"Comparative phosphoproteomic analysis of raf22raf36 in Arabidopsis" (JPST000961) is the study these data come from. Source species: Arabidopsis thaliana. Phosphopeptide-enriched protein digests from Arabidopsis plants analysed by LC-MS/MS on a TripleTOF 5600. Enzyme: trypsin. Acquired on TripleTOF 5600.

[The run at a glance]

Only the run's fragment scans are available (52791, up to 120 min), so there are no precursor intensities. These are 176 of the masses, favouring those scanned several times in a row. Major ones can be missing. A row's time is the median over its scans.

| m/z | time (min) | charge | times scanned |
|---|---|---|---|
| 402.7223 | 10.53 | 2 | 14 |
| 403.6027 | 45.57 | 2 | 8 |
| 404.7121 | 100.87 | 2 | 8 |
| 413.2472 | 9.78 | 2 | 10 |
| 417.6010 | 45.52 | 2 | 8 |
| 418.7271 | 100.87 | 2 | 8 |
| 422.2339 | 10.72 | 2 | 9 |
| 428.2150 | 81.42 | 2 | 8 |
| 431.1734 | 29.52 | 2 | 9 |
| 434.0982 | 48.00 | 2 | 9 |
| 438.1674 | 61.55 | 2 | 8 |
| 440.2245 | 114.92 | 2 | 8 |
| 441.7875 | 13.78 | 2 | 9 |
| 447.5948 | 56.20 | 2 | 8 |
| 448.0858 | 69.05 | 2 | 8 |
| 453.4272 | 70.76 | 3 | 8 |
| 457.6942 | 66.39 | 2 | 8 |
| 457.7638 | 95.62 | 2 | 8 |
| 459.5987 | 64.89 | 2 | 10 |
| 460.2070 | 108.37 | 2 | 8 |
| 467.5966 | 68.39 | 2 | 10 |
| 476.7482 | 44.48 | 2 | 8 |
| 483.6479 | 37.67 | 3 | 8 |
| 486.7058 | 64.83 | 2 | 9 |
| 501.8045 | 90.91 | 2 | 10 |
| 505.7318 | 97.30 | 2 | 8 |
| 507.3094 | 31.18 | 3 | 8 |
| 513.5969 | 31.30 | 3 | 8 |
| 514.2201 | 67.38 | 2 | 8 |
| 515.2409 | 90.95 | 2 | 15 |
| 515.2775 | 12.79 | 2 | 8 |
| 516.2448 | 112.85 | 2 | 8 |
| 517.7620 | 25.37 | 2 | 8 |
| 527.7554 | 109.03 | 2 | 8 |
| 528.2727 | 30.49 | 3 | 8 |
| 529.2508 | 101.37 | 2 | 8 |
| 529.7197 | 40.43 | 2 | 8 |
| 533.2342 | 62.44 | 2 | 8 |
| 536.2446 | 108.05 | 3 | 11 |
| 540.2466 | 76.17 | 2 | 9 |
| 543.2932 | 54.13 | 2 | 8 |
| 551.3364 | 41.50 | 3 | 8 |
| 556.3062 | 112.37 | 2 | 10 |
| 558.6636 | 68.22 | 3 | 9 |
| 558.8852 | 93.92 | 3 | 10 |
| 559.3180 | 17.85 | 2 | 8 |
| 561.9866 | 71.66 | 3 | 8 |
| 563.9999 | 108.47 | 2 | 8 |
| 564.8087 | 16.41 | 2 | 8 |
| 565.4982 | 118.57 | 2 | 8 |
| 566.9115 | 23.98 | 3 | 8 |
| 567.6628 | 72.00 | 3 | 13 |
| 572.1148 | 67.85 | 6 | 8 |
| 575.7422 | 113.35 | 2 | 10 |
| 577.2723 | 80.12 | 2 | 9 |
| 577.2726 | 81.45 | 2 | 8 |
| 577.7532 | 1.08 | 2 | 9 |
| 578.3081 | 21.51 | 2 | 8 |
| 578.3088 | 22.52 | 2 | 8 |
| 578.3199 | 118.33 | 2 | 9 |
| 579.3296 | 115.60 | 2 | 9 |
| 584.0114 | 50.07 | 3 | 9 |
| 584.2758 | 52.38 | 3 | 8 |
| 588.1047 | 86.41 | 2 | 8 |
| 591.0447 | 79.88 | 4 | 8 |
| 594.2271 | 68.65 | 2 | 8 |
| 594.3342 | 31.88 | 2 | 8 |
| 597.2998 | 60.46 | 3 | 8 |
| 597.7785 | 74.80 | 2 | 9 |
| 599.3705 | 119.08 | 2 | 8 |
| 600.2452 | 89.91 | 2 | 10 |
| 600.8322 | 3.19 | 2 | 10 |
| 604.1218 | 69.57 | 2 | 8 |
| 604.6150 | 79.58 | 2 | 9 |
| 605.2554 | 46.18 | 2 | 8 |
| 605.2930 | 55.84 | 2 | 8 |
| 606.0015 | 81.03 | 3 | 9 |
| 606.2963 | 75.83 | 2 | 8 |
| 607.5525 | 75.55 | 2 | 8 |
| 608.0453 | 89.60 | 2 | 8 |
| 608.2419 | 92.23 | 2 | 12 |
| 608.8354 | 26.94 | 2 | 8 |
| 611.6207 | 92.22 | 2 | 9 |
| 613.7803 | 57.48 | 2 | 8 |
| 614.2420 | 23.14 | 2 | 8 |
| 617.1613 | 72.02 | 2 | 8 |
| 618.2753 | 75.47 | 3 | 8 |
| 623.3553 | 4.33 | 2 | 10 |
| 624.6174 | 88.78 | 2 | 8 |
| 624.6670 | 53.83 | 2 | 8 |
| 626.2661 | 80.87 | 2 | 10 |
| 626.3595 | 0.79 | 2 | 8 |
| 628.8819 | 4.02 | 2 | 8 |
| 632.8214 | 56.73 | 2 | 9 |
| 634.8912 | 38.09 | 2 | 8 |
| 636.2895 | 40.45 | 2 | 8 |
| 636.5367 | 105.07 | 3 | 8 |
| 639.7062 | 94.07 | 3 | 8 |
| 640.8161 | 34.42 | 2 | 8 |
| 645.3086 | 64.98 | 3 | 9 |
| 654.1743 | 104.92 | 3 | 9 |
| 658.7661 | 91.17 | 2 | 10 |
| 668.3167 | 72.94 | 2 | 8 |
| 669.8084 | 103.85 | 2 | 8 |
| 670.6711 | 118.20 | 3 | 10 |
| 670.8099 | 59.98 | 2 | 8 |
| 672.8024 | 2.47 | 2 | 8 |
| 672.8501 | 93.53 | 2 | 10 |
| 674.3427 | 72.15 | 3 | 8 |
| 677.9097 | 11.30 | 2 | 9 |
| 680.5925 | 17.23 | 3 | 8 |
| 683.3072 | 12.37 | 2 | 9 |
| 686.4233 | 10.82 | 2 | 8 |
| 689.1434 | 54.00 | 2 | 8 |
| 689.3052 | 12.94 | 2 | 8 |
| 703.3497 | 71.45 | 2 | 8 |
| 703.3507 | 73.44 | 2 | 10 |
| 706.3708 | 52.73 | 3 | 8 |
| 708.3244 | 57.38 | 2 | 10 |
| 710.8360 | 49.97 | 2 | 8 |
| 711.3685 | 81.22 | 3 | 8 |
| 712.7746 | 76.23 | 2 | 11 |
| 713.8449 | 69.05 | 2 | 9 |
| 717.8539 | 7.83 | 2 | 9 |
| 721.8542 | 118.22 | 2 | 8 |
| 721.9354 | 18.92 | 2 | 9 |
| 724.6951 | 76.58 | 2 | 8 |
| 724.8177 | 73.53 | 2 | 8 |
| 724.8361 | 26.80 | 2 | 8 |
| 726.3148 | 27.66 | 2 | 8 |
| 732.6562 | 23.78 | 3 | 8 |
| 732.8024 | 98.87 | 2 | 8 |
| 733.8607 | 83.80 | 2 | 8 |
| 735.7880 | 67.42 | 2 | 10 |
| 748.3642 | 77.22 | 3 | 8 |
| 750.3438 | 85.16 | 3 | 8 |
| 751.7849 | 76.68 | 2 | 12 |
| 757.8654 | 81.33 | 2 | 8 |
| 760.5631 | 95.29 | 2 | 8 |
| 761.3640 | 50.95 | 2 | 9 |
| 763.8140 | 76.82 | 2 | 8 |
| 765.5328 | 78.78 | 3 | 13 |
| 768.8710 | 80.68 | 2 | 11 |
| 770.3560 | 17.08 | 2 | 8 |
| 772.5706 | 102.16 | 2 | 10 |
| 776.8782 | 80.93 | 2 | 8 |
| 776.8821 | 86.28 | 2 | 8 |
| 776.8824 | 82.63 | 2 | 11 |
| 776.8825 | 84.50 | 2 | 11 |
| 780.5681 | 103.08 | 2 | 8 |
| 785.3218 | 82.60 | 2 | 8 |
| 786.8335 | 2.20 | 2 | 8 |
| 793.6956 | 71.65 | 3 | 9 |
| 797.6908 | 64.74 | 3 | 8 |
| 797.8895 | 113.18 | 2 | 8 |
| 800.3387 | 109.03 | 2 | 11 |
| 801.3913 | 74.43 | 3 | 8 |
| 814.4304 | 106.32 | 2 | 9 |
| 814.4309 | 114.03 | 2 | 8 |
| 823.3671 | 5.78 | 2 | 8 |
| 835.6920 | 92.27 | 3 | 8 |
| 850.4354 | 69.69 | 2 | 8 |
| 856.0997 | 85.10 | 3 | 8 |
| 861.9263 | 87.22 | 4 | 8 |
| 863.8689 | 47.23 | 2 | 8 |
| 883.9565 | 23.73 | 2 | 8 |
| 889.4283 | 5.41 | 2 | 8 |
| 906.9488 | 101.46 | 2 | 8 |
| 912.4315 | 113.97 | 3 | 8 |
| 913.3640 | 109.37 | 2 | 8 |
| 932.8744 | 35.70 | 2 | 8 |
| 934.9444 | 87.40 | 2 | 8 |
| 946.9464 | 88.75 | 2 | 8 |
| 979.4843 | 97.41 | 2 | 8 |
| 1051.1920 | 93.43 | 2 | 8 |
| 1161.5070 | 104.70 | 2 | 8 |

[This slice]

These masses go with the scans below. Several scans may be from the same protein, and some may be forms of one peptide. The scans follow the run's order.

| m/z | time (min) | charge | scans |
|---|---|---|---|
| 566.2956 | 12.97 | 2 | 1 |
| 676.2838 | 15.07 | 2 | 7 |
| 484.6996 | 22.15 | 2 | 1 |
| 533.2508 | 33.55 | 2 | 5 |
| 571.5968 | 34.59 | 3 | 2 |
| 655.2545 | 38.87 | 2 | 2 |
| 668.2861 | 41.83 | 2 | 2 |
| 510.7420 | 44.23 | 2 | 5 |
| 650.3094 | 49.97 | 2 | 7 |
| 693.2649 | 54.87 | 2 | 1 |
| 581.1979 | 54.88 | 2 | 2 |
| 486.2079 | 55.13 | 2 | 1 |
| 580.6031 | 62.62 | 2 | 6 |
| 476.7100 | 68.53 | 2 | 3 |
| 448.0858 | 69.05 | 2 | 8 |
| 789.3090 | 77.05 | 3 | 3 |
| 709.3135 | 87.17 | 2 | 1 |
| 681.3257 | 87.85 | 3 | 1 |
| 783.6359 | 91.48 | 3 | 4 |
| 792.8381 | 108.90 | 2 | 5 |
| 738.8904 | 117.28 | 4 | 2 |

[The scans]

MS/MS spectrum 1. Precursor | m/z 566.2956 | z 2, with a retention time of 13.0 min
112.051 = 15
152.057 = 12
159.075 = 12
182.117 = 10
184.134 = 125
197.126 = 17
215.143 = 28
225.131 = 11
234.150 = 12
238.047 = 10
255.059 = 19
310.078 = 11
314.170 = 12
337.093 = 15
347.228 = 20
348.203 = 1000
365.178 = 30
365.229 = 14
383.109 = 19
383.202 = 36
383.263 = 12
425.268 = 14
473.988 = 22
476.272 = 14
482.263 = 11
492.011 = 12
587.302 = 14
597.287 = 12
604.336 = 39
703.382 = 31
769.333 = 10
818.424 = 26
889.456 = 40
Assignments:
ion	m/z
y2	234.150
y3	347.228
y4	476.272
y5	604.336
y7	818.424
y8	889.456
b3	314.170
y5-NH3	587.302
a2	215.143
Suggested sequence: EIADVQEISK - very likely

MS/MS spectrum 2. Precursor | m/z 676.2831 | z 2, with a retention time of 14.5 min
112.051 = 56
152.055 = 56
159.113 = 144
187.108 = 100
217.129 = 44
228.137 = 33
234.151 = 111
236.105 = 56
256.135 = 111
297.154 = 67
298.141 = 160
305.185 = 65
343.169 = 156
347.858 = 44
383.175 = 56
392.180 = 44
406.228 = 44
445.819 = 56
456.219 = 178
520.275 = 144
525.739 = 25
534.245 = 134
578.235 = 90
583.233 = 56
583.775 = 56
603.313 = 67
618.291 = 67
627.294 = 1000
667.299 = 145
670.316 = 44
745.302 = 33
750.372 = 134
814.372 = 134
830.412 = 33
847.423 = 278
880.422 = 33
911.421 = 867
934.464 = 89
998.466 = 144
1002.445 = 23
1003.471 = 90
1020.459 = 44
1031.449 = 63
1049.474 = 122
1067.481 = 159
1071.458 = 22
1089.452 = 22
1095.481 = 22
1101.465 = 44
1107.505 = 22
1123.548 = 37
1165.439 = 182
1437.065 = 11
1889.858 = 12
Assignments:
ion	m/z
y3	305.185
y4	406.228
y5	520.275
y6	667.299
y7	814.372
y8	911.421
y8(2+)	456.219
y9	998.466
y10	1165.439
y10(2+)	583.233
b2	187.108
y6-CH4SO	603.313
y9-CH4SO	934.464
y10-H3PO4	1067.481
y10-CH4SO	1101.465
y10-H3PO4(2+)	534.245
y11-H3PO4(2+)	583.775
b10-H3PO4	1020.459
a2	159.113
precursor-H3PO4(2+)	627.294
Suggested sequence: SVS(ph)SPFM(ox)NTASK - very likely; SVSS(ph)PFM(ox)NTASK - long shot
Same sequence; the site is what is uncertain.

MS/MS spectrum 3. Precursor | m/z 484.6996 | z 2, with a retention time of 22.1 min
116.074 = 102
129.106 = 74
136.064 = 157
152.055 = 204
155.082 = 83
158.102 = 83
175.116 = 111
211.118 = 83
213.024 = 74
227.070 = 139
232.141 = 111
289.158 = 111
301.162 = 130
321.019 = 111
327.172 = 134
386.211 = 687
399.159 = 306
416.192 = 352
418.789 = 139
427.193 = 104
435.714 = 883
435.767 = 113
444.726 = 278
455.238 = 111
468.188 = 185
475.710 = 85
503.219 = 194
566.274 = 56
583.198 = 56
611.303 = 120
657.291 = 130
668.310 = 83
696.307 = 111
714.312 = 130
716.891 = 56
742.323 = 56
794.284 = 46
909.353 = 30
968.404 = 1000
Assignments:
ion	m/z
y1	175.116
y2	232.141
y3	289.158
y4	386.211
b3	301.162
b4	416.192
b5	583.198
b8	794.284
y5-H3PO4	455.238
y7-H3PO4	657.291
y8-H3PO4	714.312
b4-NH3	399.159
b8-H3PO4	696.307
precursor-H3PO4(2+)	435.714
internal PG	155.082
Suggested sequence: RGSDS(ph)PGGR - near certain

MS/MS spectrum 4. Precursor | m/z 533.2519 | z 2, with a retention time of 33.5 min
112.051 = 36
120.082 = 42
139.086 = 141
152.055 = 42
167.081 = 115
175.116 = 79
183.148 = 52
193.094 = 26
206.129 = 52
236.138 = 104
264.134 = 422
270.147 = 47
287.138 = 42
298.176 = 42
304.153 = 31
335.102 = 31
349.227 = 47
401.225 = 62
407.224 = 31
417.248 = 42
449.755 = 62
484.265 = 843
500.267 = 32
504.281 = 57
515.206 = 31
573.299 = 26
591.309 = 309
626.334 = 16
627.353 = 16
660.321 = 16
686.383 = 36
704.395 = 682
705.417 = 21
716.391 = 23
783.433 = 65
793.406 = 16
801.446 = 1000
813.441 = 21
Assignments:
ion	m/z
y1	175.116
y3	417.248
y4	504.281
y5	591.309
y6	704.395
y7	801.446
y7(2+)	401.225
y8(2+)	449.755
y2-NH3	287.138
y5-H2O	573.299
y6-H2O	686.383
y7-H2O	783.433
b2-H3PO4	167.081
b3-H3PO4	264.134
b8-H3PO4	793.406
precursor-H3PO4(2+)	484.265
internal PLS	298.176
Suggested sequence: S(ph)PPLSSLER - near certain

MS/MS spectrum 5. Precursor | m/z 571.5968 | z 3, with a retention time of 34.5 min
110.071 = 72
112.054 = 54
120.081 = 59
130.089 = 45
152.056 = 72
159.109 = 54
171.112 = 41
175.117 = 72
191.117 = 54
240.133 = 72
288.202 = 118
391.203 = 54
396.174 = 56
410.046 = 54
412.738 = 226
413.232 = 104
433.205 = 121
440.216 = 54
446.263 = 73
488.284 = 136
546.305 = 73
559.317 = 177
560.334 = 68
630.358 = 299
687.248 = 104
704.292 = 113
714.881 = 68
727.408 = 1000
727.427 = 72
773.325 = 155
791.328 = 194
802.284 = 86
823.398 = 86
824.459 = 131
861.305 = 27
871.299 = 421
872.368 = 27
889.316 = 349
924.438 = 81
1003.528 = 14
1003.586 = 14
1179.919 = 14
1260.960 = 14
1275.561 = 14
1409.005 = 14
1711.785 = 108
Assignments:
ion	m/z
y1	175.117
y2	288.202
y4	488.284
y5	559.317
y6	630.358
y7	727.408
y8	824.459
y8(2+)	412.738
b5	687.248
b6	802.284
b7	889.316
b6-H3PO4	704.292
b7-H3PO4	791.328
b7-H2O	871.299
b7-H3PO4(2+)	396.174
internal PAA	240.133
internal PAAAE	440.216
imm F	120.081
Suggested sequence: TRS(ph)FDDSPPAAAELR - likely; T(ph)RSFDDSPPAAAELR - long shot
Same sequence; the site is what is uncertain.

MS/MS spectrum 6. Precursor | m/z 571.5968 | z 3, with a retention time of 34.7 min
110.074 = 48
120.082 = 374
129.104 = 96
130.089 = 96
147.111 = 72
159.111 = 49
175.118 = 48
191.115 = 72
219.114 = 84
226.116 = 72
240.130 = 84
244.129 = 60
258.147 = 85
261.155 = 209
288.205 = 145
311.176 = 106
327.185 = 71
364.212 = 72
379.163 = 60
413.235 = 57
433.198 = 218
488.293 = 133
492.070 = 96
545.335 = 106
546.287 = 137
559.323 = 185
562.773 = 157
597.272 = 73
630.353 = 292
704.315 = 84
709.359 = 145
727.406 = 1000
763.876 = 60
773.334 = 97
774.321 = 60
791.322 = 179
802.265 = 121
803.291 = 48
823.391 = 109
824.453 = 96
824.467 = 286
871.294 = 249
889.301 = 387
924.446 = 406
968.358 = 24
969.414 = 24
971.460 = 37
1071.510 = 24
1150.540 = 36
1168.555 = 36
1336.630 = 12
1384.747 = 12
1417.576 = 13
Assignments:
ion	m/z
y1	175.118
y2	288.205
y5	559.323
y6	630.353
y7	727.406
y7(2+)	364.212
y8	824.467
b6	802.265
b7	889.301
y11-NH3(2+)	562.773
b7-H3PO4	791.322
b7-H2O	871.294
b8-H2O	968.358
imm F	120.082
Suggested sequence: TRS(ph)FDDSPPAAAELR - toss-up; T(ph)RSFDDSPPAAAELR - long shot
Same sequence; the site is what is uncertain.

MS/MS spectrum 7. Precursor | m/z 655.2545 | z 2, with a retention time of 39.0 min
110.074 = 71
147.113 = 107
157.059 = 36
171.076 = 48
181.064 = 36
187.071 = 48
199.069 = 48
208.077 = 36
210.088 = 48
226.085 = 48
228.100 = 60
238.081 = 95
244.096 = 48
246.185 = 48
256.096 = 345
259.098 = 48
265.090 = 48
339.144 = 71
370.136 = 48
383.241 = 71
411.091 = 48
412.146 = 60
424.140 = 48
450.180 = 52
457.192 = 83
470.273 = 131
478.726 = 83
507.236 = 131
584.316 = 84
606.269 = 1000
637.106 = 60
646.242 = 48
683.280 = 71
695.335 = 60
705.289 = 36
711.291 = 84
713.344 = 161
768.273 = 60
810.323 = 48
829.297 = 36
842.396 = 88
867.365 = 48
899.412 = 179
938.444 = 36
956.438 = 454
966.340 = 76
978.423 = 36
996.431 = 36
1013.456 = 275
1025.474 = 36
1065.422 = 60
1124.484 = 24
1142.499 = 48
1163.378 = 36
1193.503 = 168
Assignments:
ion	m/z
y1	147.113
y2	246.185
y3	383.241
y4	470.273
y5	584.316
y6	713.344
y7	842.396
y8	899.412
y9	956.438
y9(2+)	478.726
y10	1013.456
y10(2+)	507.236
y11	1142.499
b4	411.091
b11	1163.378
y6-H2O	695.335
y9-H2O	938.444
y10-NH3	996.431
y11-H2O	1124.484
b2-H3PO4	199.069
b3-H3PO4	256.096
b5-H3PO4	370.136
b9-H3PO4	829.297
b10-H3PO4	966.340
b11-H3PO4	1065.422
precursor-H3PO4(2+)	606.269
precursor-H2O(2+)	646.242
internal EG	187.071
imm H	110.074
Suggested sequence: S(ph)EGGGEENSHVK - near certain

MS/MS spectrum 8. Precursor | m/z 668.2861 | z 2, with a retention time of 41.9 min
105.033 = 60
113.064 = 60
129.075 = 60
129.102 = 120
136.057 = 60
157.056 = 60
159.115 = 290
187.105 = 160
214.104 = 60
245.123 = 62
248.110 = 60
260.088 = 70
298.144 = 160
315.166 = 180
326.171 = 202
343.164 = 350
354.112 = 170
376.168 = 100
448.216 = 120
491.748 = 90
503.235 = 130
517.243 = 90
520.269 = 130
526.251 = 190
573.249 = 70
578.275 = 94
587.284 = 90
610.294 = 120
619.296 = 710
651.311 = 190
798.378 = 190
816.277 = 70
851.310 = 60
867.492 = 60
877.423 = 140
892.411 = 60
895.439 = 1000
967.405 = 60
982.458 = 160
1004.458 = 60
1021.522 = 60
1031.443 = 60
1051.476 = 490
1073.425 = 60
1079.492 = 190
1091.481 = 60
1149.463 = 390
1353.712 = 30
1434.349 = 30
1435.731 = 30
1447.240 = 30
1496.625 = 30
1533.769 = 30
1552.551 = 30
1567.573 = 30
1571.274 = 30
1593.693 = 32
Relative to scan 2, this peptide measures about 15.99 Da lighter. The peaks in common include that scan's b2 and y5. Moved by the same mass, divided by the ion's charge: that scan's y6 to 651.311, y7 to 798.378, y8 to 895.439, y8(2+) to 448.216, y9 to 982.458.
Assignments:
ion	m/z
y5	520.269
y6	651.311
y7	798.378
y8	895.439
y8(2+)	448.216
y9	982.458
y10	1149.463
b2	187.105
b3	354.112
y1-H2O	129.102
y8-H2O	877.423
y10-H3PO4	1051.476
y10-H3PO4(2+)	526.251
b4-H3PO4	343.164
b6-H3PO4	587.284
b10-H3PO4	1004.458
b11-H3PO4	1091.481
a2	159.115
precursor-H3PO4(2+)	619.296
internal PFM	376.168
Suggested sequence: SVS(ph)SPFMNTASK - very likely; SVSS(ph)PFMNTASK - long shot
Same sequence; the site is what is uncertain.

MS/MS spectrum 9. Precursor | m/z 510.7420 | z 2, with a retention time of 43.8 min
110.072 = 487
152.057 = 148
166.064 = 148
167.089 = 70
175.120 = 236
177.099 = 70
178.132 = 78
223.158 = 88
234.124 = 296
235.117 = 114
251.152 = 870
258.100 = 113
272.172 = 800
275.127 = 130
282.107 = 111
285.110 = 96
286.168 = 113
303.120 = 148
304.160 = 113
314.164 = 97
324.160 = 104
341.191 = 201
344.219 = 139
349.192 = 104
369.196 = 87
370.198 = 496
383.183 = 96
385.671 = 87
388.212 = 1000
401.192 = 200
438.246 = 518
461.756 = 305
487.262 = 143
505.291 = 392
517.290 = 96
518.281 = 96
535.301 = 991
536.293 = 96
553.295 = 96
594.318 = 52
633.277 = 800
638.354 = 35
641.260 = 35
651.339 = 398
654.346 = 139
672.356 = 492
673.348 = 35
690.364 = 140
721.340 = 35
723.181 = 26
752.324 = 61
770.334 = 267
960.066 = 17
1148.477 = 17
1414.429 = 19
Assignments:
ion	m/z
y1	175.120
y2	272.172
y5	633.277
y6	770.334
y6(2+)	385.671
b2	251.152
b3	388.212
y3-H3PO4	341.191
y4-H3PO4	438.246
y5-H3PO4	535.301
y6-H3PO4	672.356
y6-H2O	752.324
b3-H2O	370.198
b6-H3PO4	651.339
a2	223.158
precursor-H3PO4(2+)	461.756
internal HP	235.117
internal HH	275.127
imm H	110.072
Suggested sequence: IHHPPS(ph)PR - near certain

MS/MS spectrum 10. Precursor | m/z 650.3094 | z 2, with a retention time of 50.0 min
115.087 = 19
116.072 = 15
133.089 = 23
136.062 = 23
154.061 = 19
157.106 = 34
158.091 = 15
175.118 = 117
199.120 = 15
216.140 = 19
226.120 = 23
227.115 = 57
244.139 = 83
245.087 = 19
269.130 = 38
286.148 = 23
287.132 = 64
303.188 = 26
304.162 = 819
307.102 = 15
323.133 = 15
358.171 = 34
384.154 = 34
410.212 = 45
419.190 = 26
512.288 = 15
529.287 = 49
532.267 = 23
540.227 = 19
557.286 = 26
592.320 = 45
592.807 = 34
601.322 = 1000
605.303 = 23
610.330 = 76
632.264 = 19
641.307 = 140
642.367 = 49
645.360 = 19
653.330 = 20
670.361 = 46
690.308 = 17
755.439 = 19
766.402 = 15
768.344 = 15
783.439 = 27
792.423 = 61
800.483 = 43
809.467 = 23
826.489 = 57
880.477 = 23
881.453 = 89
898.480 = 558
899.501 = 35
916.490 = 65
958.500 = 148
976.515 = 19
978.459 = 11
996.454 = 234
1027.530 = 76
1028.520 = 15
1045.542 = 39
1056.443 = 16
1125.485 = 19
Assignments:
ion	m/z
y1	175.118
y2	304.162
y3	419.190
y4	532.267
y5	645.360
y6	792.423
b2	244.139
b6	768.344
b8	996.454
b9	1125.485
y1-NH3	158.091
y2-H2O	286.148
y2-NH3	287.132
y8-H3PO4	958.500
y9-H3PO4	1045.542
b2-NH3	227.115
b4-H3PO4	410.212
b5-H3PO4	557.286
b6-H3PO4	670.361
b7-H3PO4	783.439
b8-H3PO4	898.480
b8-H2O	978.459
b9-H3PO4	1027.530
precursor-H3PO4(2+)	601.322
precursor-H2O(2+)	641.307
Suggested sequence: RSPS(ph)FILDER - very likely; RS(ph)PSFILDER - long shot
Same sequence; the site is what is uncertain.

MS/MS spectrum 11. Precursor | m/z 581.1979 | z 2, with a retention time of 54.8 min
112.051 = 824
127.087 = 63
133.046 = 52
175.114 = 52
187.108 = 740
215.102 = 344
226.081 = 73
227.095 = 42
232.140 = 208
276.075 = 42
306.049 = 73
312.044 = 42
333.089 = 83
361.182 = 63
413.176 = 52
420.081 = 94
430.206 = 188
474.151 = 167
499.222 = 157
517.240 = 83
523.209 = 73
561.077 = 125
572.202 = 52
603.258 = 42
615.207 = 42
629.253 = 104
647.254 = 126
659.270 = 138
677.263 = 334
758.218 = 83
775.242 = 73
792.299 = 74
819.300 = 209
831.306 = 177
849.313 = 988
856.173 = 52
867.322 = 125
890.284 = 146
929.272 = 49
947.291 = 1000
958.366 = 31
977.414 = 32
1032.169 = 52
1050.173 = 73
Assignments:
ion	m/z
y2	232.140
y3	361.182
y5	615.207
y6	775.242
y8	947.291
y8(2+)	474.151
b2	215.102
y4-H3PO4	430.206
y5-H3PO4	517.240
y6-H3PO4	677.263
y6-NH3	758.218
y7-H3PO4	792.299
y8-H3PO4	849.313
y8-H2O	929.272
a2	187.108
Suggested sequence: DVGDC(cam)SS(ph)EGR - very likely; DVGDC(cam)S(ph)SEGR - long shot
Same sequence; the site is what is uncertain.

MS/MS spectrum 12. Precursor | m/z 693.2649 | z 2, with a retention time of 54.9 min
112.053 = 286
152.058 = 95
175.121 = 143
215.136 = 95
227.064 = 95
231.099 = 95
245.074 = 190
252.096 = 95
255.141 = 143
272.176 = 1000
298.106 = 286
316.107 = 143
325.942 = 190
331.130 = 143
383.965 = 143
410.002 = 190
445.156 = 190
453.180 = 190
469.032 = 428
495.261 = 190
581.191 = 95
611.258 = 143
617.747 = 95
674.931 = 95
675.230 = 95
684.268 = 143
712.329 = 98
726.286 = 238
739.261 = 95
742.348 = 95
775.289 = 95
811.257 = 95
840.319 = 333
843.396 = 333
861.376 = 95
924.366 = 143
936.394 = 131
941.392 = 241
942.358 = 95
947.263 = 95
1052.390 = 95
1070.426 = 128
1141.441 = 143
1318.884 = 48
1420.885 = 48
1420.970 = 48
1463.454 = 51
Assignments:
ion	m/z
y1	175.121
y2	272.176
y3	453.180
y5	611.258
y6	726.286
y7	840.319
y9	1070.426
y10	1141.441
b2	245.074
b4	445.156
b7	775.289
y2-NH3	255.141
y7-H3PO4	742.348
y8-H3PO4	843.396
y9-H2O	1052.390
b2-H2O	227.064
b3-H2O	298.106
precursor-H2O(2+)	684.268
internal ET	231.099
Suggested sequence: EDAETNDAST(ph)PR - very likely; EDAETNDAS(ph)TPR - long shot
Same sequence; the site is what is uncertain.

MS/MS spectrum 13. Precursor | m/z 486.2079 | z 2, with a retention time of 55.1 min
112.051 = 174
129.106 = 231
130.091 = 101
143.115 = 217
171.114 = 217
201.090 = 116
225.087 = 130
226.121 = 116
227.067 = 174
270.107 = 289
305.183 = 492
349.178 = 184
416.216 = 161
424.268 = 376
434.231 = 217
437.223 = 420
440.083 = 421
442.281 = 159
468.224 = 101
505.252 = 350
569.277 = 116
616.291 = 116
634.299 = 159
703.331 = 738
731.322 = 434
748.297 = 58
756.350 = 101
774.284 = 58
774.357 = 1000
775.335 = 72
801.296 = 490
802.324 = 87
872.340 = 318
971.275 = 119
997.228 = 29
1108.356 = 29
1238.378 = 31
Assignments:
ion	m/z
y3	305.183
y4	434.231
y5	505.252
y6	634.299
y7	801.296
y8	872.340
b2	171.114
y4-H2O	416.216
y6-H2O	616.291
y7-H3PO4	703.331
y8-H3PO4	774.357
a2	143.115
precursor-H3PO4(2+)	437.223
Suggested sequence: VAS(ph)EAETGK - near certain

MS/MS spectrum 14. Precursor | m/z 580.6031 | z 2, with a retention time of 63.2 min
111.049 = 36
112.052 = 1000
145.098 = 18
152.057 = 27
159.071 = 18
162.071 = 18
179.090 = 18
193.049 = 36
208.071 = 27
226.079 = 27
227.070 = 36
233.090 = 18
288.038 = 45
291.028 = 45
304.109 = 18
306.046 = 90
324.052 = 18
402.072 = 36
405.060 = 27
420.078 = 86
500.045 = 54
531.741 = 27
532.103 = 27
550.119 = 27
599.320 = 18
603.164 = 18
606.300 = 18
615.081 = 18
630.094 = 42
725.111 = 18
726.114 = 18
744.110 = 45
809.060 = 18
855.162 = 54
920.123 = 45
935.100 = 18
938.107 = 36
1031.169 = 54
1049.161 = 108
Assignments: none
Suggested sequence: no reliable match

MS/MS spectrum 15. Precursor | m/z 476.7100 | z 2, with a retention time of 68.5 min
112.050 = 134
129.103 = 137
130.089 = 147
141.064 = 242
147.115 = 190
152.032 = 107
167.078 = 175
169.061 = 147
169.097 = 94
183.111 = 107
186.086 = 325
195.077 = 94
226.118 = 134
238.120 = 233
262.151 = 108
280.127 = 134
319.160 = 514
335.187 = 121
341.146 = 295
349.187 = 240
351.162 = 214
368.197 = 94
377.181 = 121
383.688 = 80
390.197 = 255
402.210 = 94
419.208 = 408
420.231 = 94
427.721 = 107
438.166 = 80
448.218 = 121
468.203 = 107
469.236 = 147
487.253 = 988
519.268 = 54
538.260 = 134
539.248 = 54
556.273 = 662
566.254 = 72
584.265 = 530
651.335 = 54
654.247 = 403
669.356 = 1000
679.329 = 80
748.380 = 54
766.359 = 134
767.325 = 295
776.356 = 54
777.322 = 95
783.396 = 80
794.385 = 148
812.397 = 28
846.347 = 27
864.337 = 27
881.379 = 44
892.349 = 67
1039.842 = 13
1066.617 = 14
Assignments:
ion	m/z
y1	147.115
y3	319.160
y4	390.197
y5	487.253
y6	654.247
y7	767.325
y8	881.379
b2	186.086
y1-H2O	129.103
y5-H2O	469.236
y6-H3PO4	556.273
y7-H3PO4	669.356
y7-H3PO4(2+)	335.187
y8-H3PO4	783.396
y8-NH3	864.337
b2-NH3	169.061
b4-H3PO4	368.197
precursor-H3PO4(2+)	427.721
precursor-NH3(2+)	468.203
internal PA	169.097
internal PAG	226.118
internal PAGD	341.146
Suggested sequence: ANLS(ph)PAGDK - near certain

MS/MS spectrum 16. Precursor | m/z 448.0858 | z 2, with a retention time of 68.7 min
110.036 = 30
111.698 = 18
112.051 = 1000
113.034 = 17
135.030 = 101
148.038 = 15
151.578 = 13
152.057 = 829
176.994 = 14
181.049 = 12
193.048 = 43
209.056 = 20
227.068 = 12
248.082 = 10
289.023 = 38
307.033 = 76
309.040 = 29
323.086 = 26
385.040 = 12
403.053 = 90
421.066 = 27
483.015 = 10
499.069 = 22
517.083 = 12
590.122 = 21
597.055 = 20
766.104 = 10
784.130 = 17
Assignments: none
Suggested sequence: not identified

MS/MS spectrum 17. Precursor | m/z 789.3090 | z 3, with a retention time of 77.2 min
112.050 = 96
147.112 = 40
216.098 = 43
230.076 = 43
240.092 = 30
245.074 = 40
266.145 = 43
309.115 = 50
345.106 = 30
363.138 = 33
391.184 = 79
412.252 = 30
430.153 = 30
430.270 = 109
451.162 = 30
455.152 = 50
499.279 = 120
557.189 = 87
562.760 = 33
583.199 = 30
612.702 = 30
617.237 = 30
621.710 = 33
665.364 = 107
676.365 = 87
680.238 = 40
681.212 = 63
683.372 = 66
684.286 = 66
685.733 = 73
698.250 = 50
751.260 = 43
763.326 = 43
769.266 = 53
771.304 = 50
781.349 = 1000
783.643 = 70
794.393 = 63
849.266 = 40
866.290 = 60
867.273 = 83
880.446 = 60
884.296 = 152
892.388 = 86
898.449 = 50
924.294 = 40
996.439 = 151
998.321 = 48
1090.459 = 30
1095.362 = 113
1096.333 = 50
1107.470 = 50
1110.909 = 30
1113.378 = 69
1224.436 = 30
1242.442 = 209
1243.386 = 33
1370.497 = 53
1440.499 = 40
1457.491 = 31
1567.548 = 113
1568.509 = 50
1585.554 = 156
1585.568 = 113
Assignments:
ion	m/z
y1	147.112
y4	430.270
y6	684.286
y7	781.349
y7(2+)	391.184
y9	996.439
y10(2+)	562.760
b6	698.250
b7	769.266
b8	884.296
b11	1113.378
b11(2+)	557.189
b12(2+)	621.710
b13	1370.497
b13(2+)	685.733
b14	1457.491
b15	1585.568
y4-H2O	412.252
y5-H3PO4	499.279
y7-H3PO4	683.372
y7-H2O	763.326
y8-NH3	892.388
y9-H3PO4	898.449
y10-NH3	1107.470
y21-NH3(2+)	1110.909
b3-H2O	363.138
b4-NH3	451.162
b6-H2O	680.238
b6-NH3	681.212
b7-H2O	751.260
b8-H2O	866.290
b8-NH3	867.273
b9-NH3	924.294
b11-H2O	1095.362
b11-NH3	1096.333
b12-H2O(2+)	612.702
b14-NH3	1440.499
b15-H2O	1567.548
b15-NH3	1568.509
a2	216.098
precursor-NH3(3+)	783.643
internal DGG	230.076
internal DGGD	345.106
internal DHSD	455.152
Suggested sequence: QDHSDDADGGDEQSQPSS(ph)PSVK - very likely

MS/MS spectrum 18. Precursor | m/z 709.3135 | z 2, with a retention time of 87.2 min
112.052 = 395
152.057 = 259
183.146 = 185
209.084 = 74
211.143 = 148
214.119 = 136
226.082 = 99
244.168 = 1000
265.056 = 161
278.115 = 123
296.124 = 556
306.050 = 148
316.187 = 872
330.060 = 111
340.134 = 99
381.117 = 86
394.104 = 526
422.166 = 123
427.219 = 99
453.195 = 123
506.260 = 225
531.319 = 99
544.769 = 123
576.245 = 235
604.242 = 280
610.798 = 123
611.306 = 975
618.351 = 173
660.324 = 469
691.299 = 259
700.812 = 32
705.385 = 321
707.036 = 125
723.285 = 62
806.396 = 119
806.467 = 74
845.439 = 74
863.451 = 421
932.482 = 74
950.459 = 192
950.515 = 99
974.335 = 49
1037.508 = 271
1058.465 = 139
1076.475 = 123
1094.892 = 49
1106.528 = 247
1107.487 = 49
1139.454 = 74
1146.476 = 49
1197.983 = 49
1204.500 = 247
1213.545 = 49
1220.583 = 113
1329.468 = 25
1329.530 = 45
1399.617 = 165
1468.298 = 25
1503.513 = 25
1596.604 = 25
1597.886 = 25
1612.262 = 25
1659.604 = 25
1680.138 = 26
Assignments:
ion	m/z
y2	244.168
y5	531.319
y6	618.351
y7	705.385
y9	863.451
y11	1037.508
y12	1204.500
b2	214.119
b3	381.117
b10	974.335
y9-H2O	845.439
y10-H2O	932.482
y12-H3PO4	1106.528
y13-H3PO4	1220.583
y13-H3PO4(2+)	610.798
b12-H3PO4	1076.475
precursor-H3PO4(2+)	660.324
precursor-NH3(2+)	700.812
Suggested sequence: VNS(ph)SSGTSSSSIPK - near certain

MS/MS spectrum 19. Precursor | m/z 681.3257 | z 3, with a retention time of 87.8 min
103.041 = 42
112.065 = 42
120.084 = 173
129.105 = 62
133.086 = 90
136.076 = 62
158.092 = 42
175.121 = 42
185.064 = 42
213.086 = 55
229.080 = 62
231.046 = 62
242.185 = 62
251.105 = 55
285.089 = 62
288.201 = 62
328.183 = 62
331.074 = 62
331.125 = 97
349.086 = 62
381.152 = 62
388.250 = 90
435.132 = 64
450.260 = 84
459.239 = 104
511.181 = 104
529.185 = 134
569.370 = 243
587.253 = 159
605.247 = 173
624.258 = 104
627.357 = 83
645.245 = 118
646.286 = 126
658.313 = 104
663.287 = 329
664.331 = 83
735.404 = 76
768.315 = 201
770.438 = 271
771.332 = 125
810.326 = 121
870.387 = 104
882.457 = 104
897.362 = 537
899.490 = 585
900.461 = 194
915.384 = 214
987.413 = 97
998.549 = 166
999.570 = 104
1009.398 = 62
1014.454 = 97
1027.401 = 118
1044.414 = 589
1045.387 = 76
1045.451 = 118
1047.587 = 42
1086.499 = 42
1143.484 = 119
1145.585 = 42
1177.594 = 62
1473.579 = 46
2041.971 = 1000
Assignments:
ion	m/z
y1	175.121
y2	288.201
y4	810.326
y5	897.362
y6	1044.414
y7	1143.484
b2	242.185
b5	569.370
b7	770.438
b8	899.490
b9	998.549
y1-NH3	158.092
y6-NH3	1027.401
b8-NH3	882.457
precursor	2041.971
internal LDV	328.183
internal SNE	331.125
Suggested sequence: KLDVISNEVFSNC(gsh)LR - very likely

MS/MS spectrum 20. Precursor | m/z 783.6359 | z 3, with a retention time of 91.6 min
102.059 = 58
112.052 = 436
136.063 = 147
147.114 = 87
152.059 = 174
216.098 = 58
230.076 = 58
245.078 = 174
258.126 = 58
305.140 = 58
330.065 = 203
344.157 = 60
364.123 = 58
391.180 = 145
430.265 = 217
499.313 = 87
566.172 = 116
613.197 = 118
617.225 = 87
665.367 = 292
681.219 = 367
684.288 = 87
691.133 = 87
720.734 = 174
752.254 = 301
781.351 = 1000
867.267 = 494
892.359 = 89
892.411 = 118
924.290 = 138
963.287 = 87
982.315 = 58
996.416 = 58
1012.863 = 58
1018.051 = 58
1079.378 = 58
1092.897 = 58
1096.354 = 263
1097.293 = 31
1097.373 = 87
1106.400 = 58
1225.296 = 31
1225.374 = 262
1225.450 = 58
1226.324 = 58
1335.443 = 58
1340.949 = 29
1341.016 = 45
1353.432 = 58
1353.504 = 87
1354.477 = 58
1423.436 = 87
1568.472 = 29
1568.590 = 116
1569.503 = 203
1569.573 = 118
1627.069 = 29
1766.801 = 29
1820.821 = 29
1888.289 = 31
Against scan 17, this peptide measures about 17.02 Da lighter. Recurring here: that scan's y1, y4, y6, y7 and y7(2+). Shifted by that mass, divided by the ion's charge: scan 17's b6 to 681.219, b7 to 752.254, b8 to 867.267, b11 to 1096.354, b12(2+) to 613.197.
Assignments:
ion	m/z
y1	147.114
y4	430.265
y6	684.288
y7	781.351
y7(2+)	391.180
y17(2+)	892.359
b3	364.123
b6	681.219
b7	752.254
b8	867.267
b9	924.290
b11	1096.354
b12	1225.374
b12(2+)	613.197
b13	1353.432
b14(2+)	720.734
b13-H2O	1335.443
b14-NH3	1423.436
b21-H2O(2+)	1092.897
internal QS	216.098
internal DGG	230.076
internal DE	245.078
internal QSQ	344.157
Suggested sequence: (pyro)-QDHSDDADGGDEQSQPSS(ph)PSVK - likely; (pyro)-QDHSDDADGGDEQSQPS(ph)SPSVK - long shot
Same sequence; the site is what is uncertain.

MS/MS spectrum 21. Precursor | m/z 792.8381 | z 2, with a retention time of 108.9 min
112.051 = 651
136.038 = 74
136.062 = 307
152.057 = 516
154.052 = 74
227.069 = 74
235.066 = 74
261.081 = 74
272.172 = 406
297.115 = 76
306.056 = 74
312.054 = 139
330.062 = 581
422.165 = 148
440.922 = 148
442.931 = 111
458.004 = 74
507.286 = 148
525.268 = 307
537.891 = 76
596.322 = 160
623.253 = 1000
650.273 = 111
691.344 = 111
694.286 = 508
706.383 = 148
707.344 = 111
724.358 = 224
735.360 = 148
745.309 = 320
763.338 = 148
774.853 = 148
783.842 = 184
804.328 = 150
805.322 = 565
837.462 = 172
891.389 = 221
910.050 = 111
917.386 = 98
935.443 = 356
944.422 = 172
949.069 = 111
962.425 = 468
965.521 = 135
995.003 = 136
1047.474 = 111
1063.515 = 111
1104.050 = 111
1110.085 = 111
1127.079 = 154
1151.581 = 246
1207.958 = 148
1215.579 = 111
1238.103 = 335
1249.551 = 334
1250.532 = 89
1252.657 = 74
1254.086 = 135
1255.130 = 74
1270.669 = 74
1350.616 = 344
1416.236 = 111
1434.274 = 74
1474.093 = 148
Assignments:
ion	m/z
y2	272.172
y5	623.253
y6	694.286
y8	935.443
y11	1249.551
y12	1350.616
b7	763.338
b8	891.389
b9	962.425
y5-H3PO4	525.268
y6-H3PO4	596.322
y7-H2O	804.328
y7-NH3	805.322
y8-H3PO4	837.462
y9-H3PO4	965.521
y11-H3PO4	1151.581
b7-H2O	745.309
b9-H2O	944.422
precursor-H2O(2+)	783.842
Suggested sequence: SM(ox)TGEQIQAPSS(ph)PR - very likely; SM(ox)TGEQIQAPS(ph)SPR - long shot
Same sequence; the site is what is uncertain.

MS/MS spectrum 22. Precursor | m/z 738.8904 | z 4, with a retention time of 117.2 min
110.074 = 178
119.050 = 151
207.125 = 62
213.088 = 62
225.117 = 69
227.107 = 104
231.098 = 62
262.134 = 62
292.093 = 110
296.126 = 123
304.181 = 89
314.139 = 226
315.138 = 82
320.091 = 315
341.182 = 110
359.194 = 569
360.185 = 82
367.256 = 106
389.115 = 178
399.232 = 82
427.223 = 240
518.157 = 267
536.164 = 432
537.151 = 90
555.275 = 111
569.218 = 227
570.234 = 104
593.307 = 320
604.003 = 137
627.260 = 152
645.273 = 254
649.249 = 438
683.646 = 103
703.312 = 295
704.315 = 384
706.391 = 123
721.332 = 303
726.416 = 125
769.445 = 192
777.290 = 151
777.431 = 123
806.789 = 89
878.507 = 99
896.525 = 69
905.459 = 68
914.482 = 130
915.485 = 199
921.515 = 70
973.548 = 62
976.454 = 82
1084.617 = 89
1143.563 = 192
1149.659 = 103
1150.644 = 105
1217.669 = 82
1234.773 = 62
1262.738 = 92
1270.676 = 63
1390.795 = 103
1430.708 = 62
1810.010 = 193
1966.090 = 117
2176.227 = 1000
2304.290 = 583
Assignments:
ion	m/z
y3	359.194
y5	593.307
y6	706.391
y7	777.431
y8	914.482
y12	1270.676
y17	1810.010
y17(3+)	604.003
y18	1966.090
y20	2176.227
y21	2304.290
b3	320.091
b5	536.164
b6	649.249
b10	1143.563
y3-H2O	341.182
b4-H2O	389.115
b5-H2O	518.157
a3	292.093
internal PD	213.088
internal PSEI	427.223
internal PSEIQ	555.275
imm H	110.074
Suggested sequence: C(triox)APSEIQPLRPELSLSVGIHAIPHPDK - toss-up

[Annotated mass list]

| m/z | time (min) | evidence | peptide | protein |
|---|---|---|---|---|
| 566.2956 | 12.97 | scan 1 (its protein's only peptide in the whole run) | EIADVQEISK | At3g52300 (rests on one peptide) |
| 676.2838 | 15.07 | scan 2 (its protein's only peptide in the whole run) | SVS(ph)SPFM(ox)NTASK (site uncertain) | NIA1 (rests on one peptide) |
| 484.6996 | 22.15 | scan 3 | RGSDS(ph)PGGR | LA1 |
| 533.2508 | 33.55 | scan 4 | S(ph)PPLSSLER | BZIP30 |
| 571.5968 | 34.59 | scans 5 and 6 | TRS(ph)FDDSPPAAAELR (site uncertain) | FAM63A-like protein (DUF544) (Q8LE63) |
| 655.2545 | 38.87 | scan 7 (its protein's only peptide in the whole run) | S(ph)EGGGEENSHVK | MBD11 (rests on one peptide) |
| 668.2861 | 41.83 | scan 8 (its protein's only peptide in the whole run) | SVS(ph)SPFMNTASK (site uncertain) | NIA1 (rests on one peptide) |
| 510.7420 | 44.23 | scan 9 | IHHPPS(ph)PR | PHOS32 |
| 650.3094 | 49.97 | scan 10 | RSPS(ph)FILDER (site uncertain) | Translation initiation factor eIF2B subunit alpha (A0A1P8AVS2) |
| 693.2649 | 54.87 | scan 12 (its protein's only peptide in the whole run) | EDAETNDAST(ph)PR (site uncertain) | RAF11 (rests on one peptide) |
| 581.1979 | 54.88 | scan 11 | DVGDC(cam)SS(ph)EGR (site uncertain) | FAM63A-like protein (DUF544) (Q8LE63) |
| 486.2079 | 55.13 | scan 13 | VAS(ph)EAETGK | CBSCBSPB1 |
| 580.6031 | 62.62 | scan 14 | unknown | - |
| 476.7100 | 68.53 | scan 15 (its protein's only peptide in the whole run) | ANLS(ph)PAGDK | PRP40A (rests on one peptide) |
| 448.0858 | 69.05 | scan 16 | unknown | - |
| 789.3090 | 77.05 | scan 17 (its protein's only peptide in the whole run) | QDHSDDADGGDEQSQPSS(ph)PSVK | Uncharacterized protein AT4g11790 (Q9T0E6) (rests on one peptide) |
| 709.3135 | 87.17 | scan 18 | VNS(ph)SSGTSSSSIPK | BZIP30 |
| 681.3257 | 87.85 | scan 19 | KLDVISNEVFSNC(gsh)LR | CFBP1 |
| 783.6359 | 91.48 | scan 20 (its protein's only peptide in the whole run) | (pyro)-QDHSDDADGGDEQSQPSS(ph)PSVK (site uncertain) | Uncharacterized protein AT4g11790 (Q9T0E6) (rests on one peptide) |
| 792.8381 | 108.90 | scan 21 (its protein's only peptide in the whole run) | SM(ox)TGEQIQAPSS(ph)PR (site uncertain) | CCC1 (rests on one peptide) |
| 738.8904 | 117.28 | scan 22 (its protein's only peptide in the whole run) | C(triox)APSEIQPLRPELSLSVGIHAIPHPDK (only a guess) | At2g30170, if the peptide is right (rests on one peptide) |

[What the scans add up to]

- Scans 4 and 18: 2 peptides of bZIP transcription factor 30 (BZIP30, Q9SIG8). These scans cover residues 16-29 and 165-173 of its 519 residues.
- Scans 5, 6 and 11: 2 peptides of FAM63A-like protein (DUF544) (At4g11860, Q8LE63). These scans cover residues 232-246 and 465-474 of its 682 residues.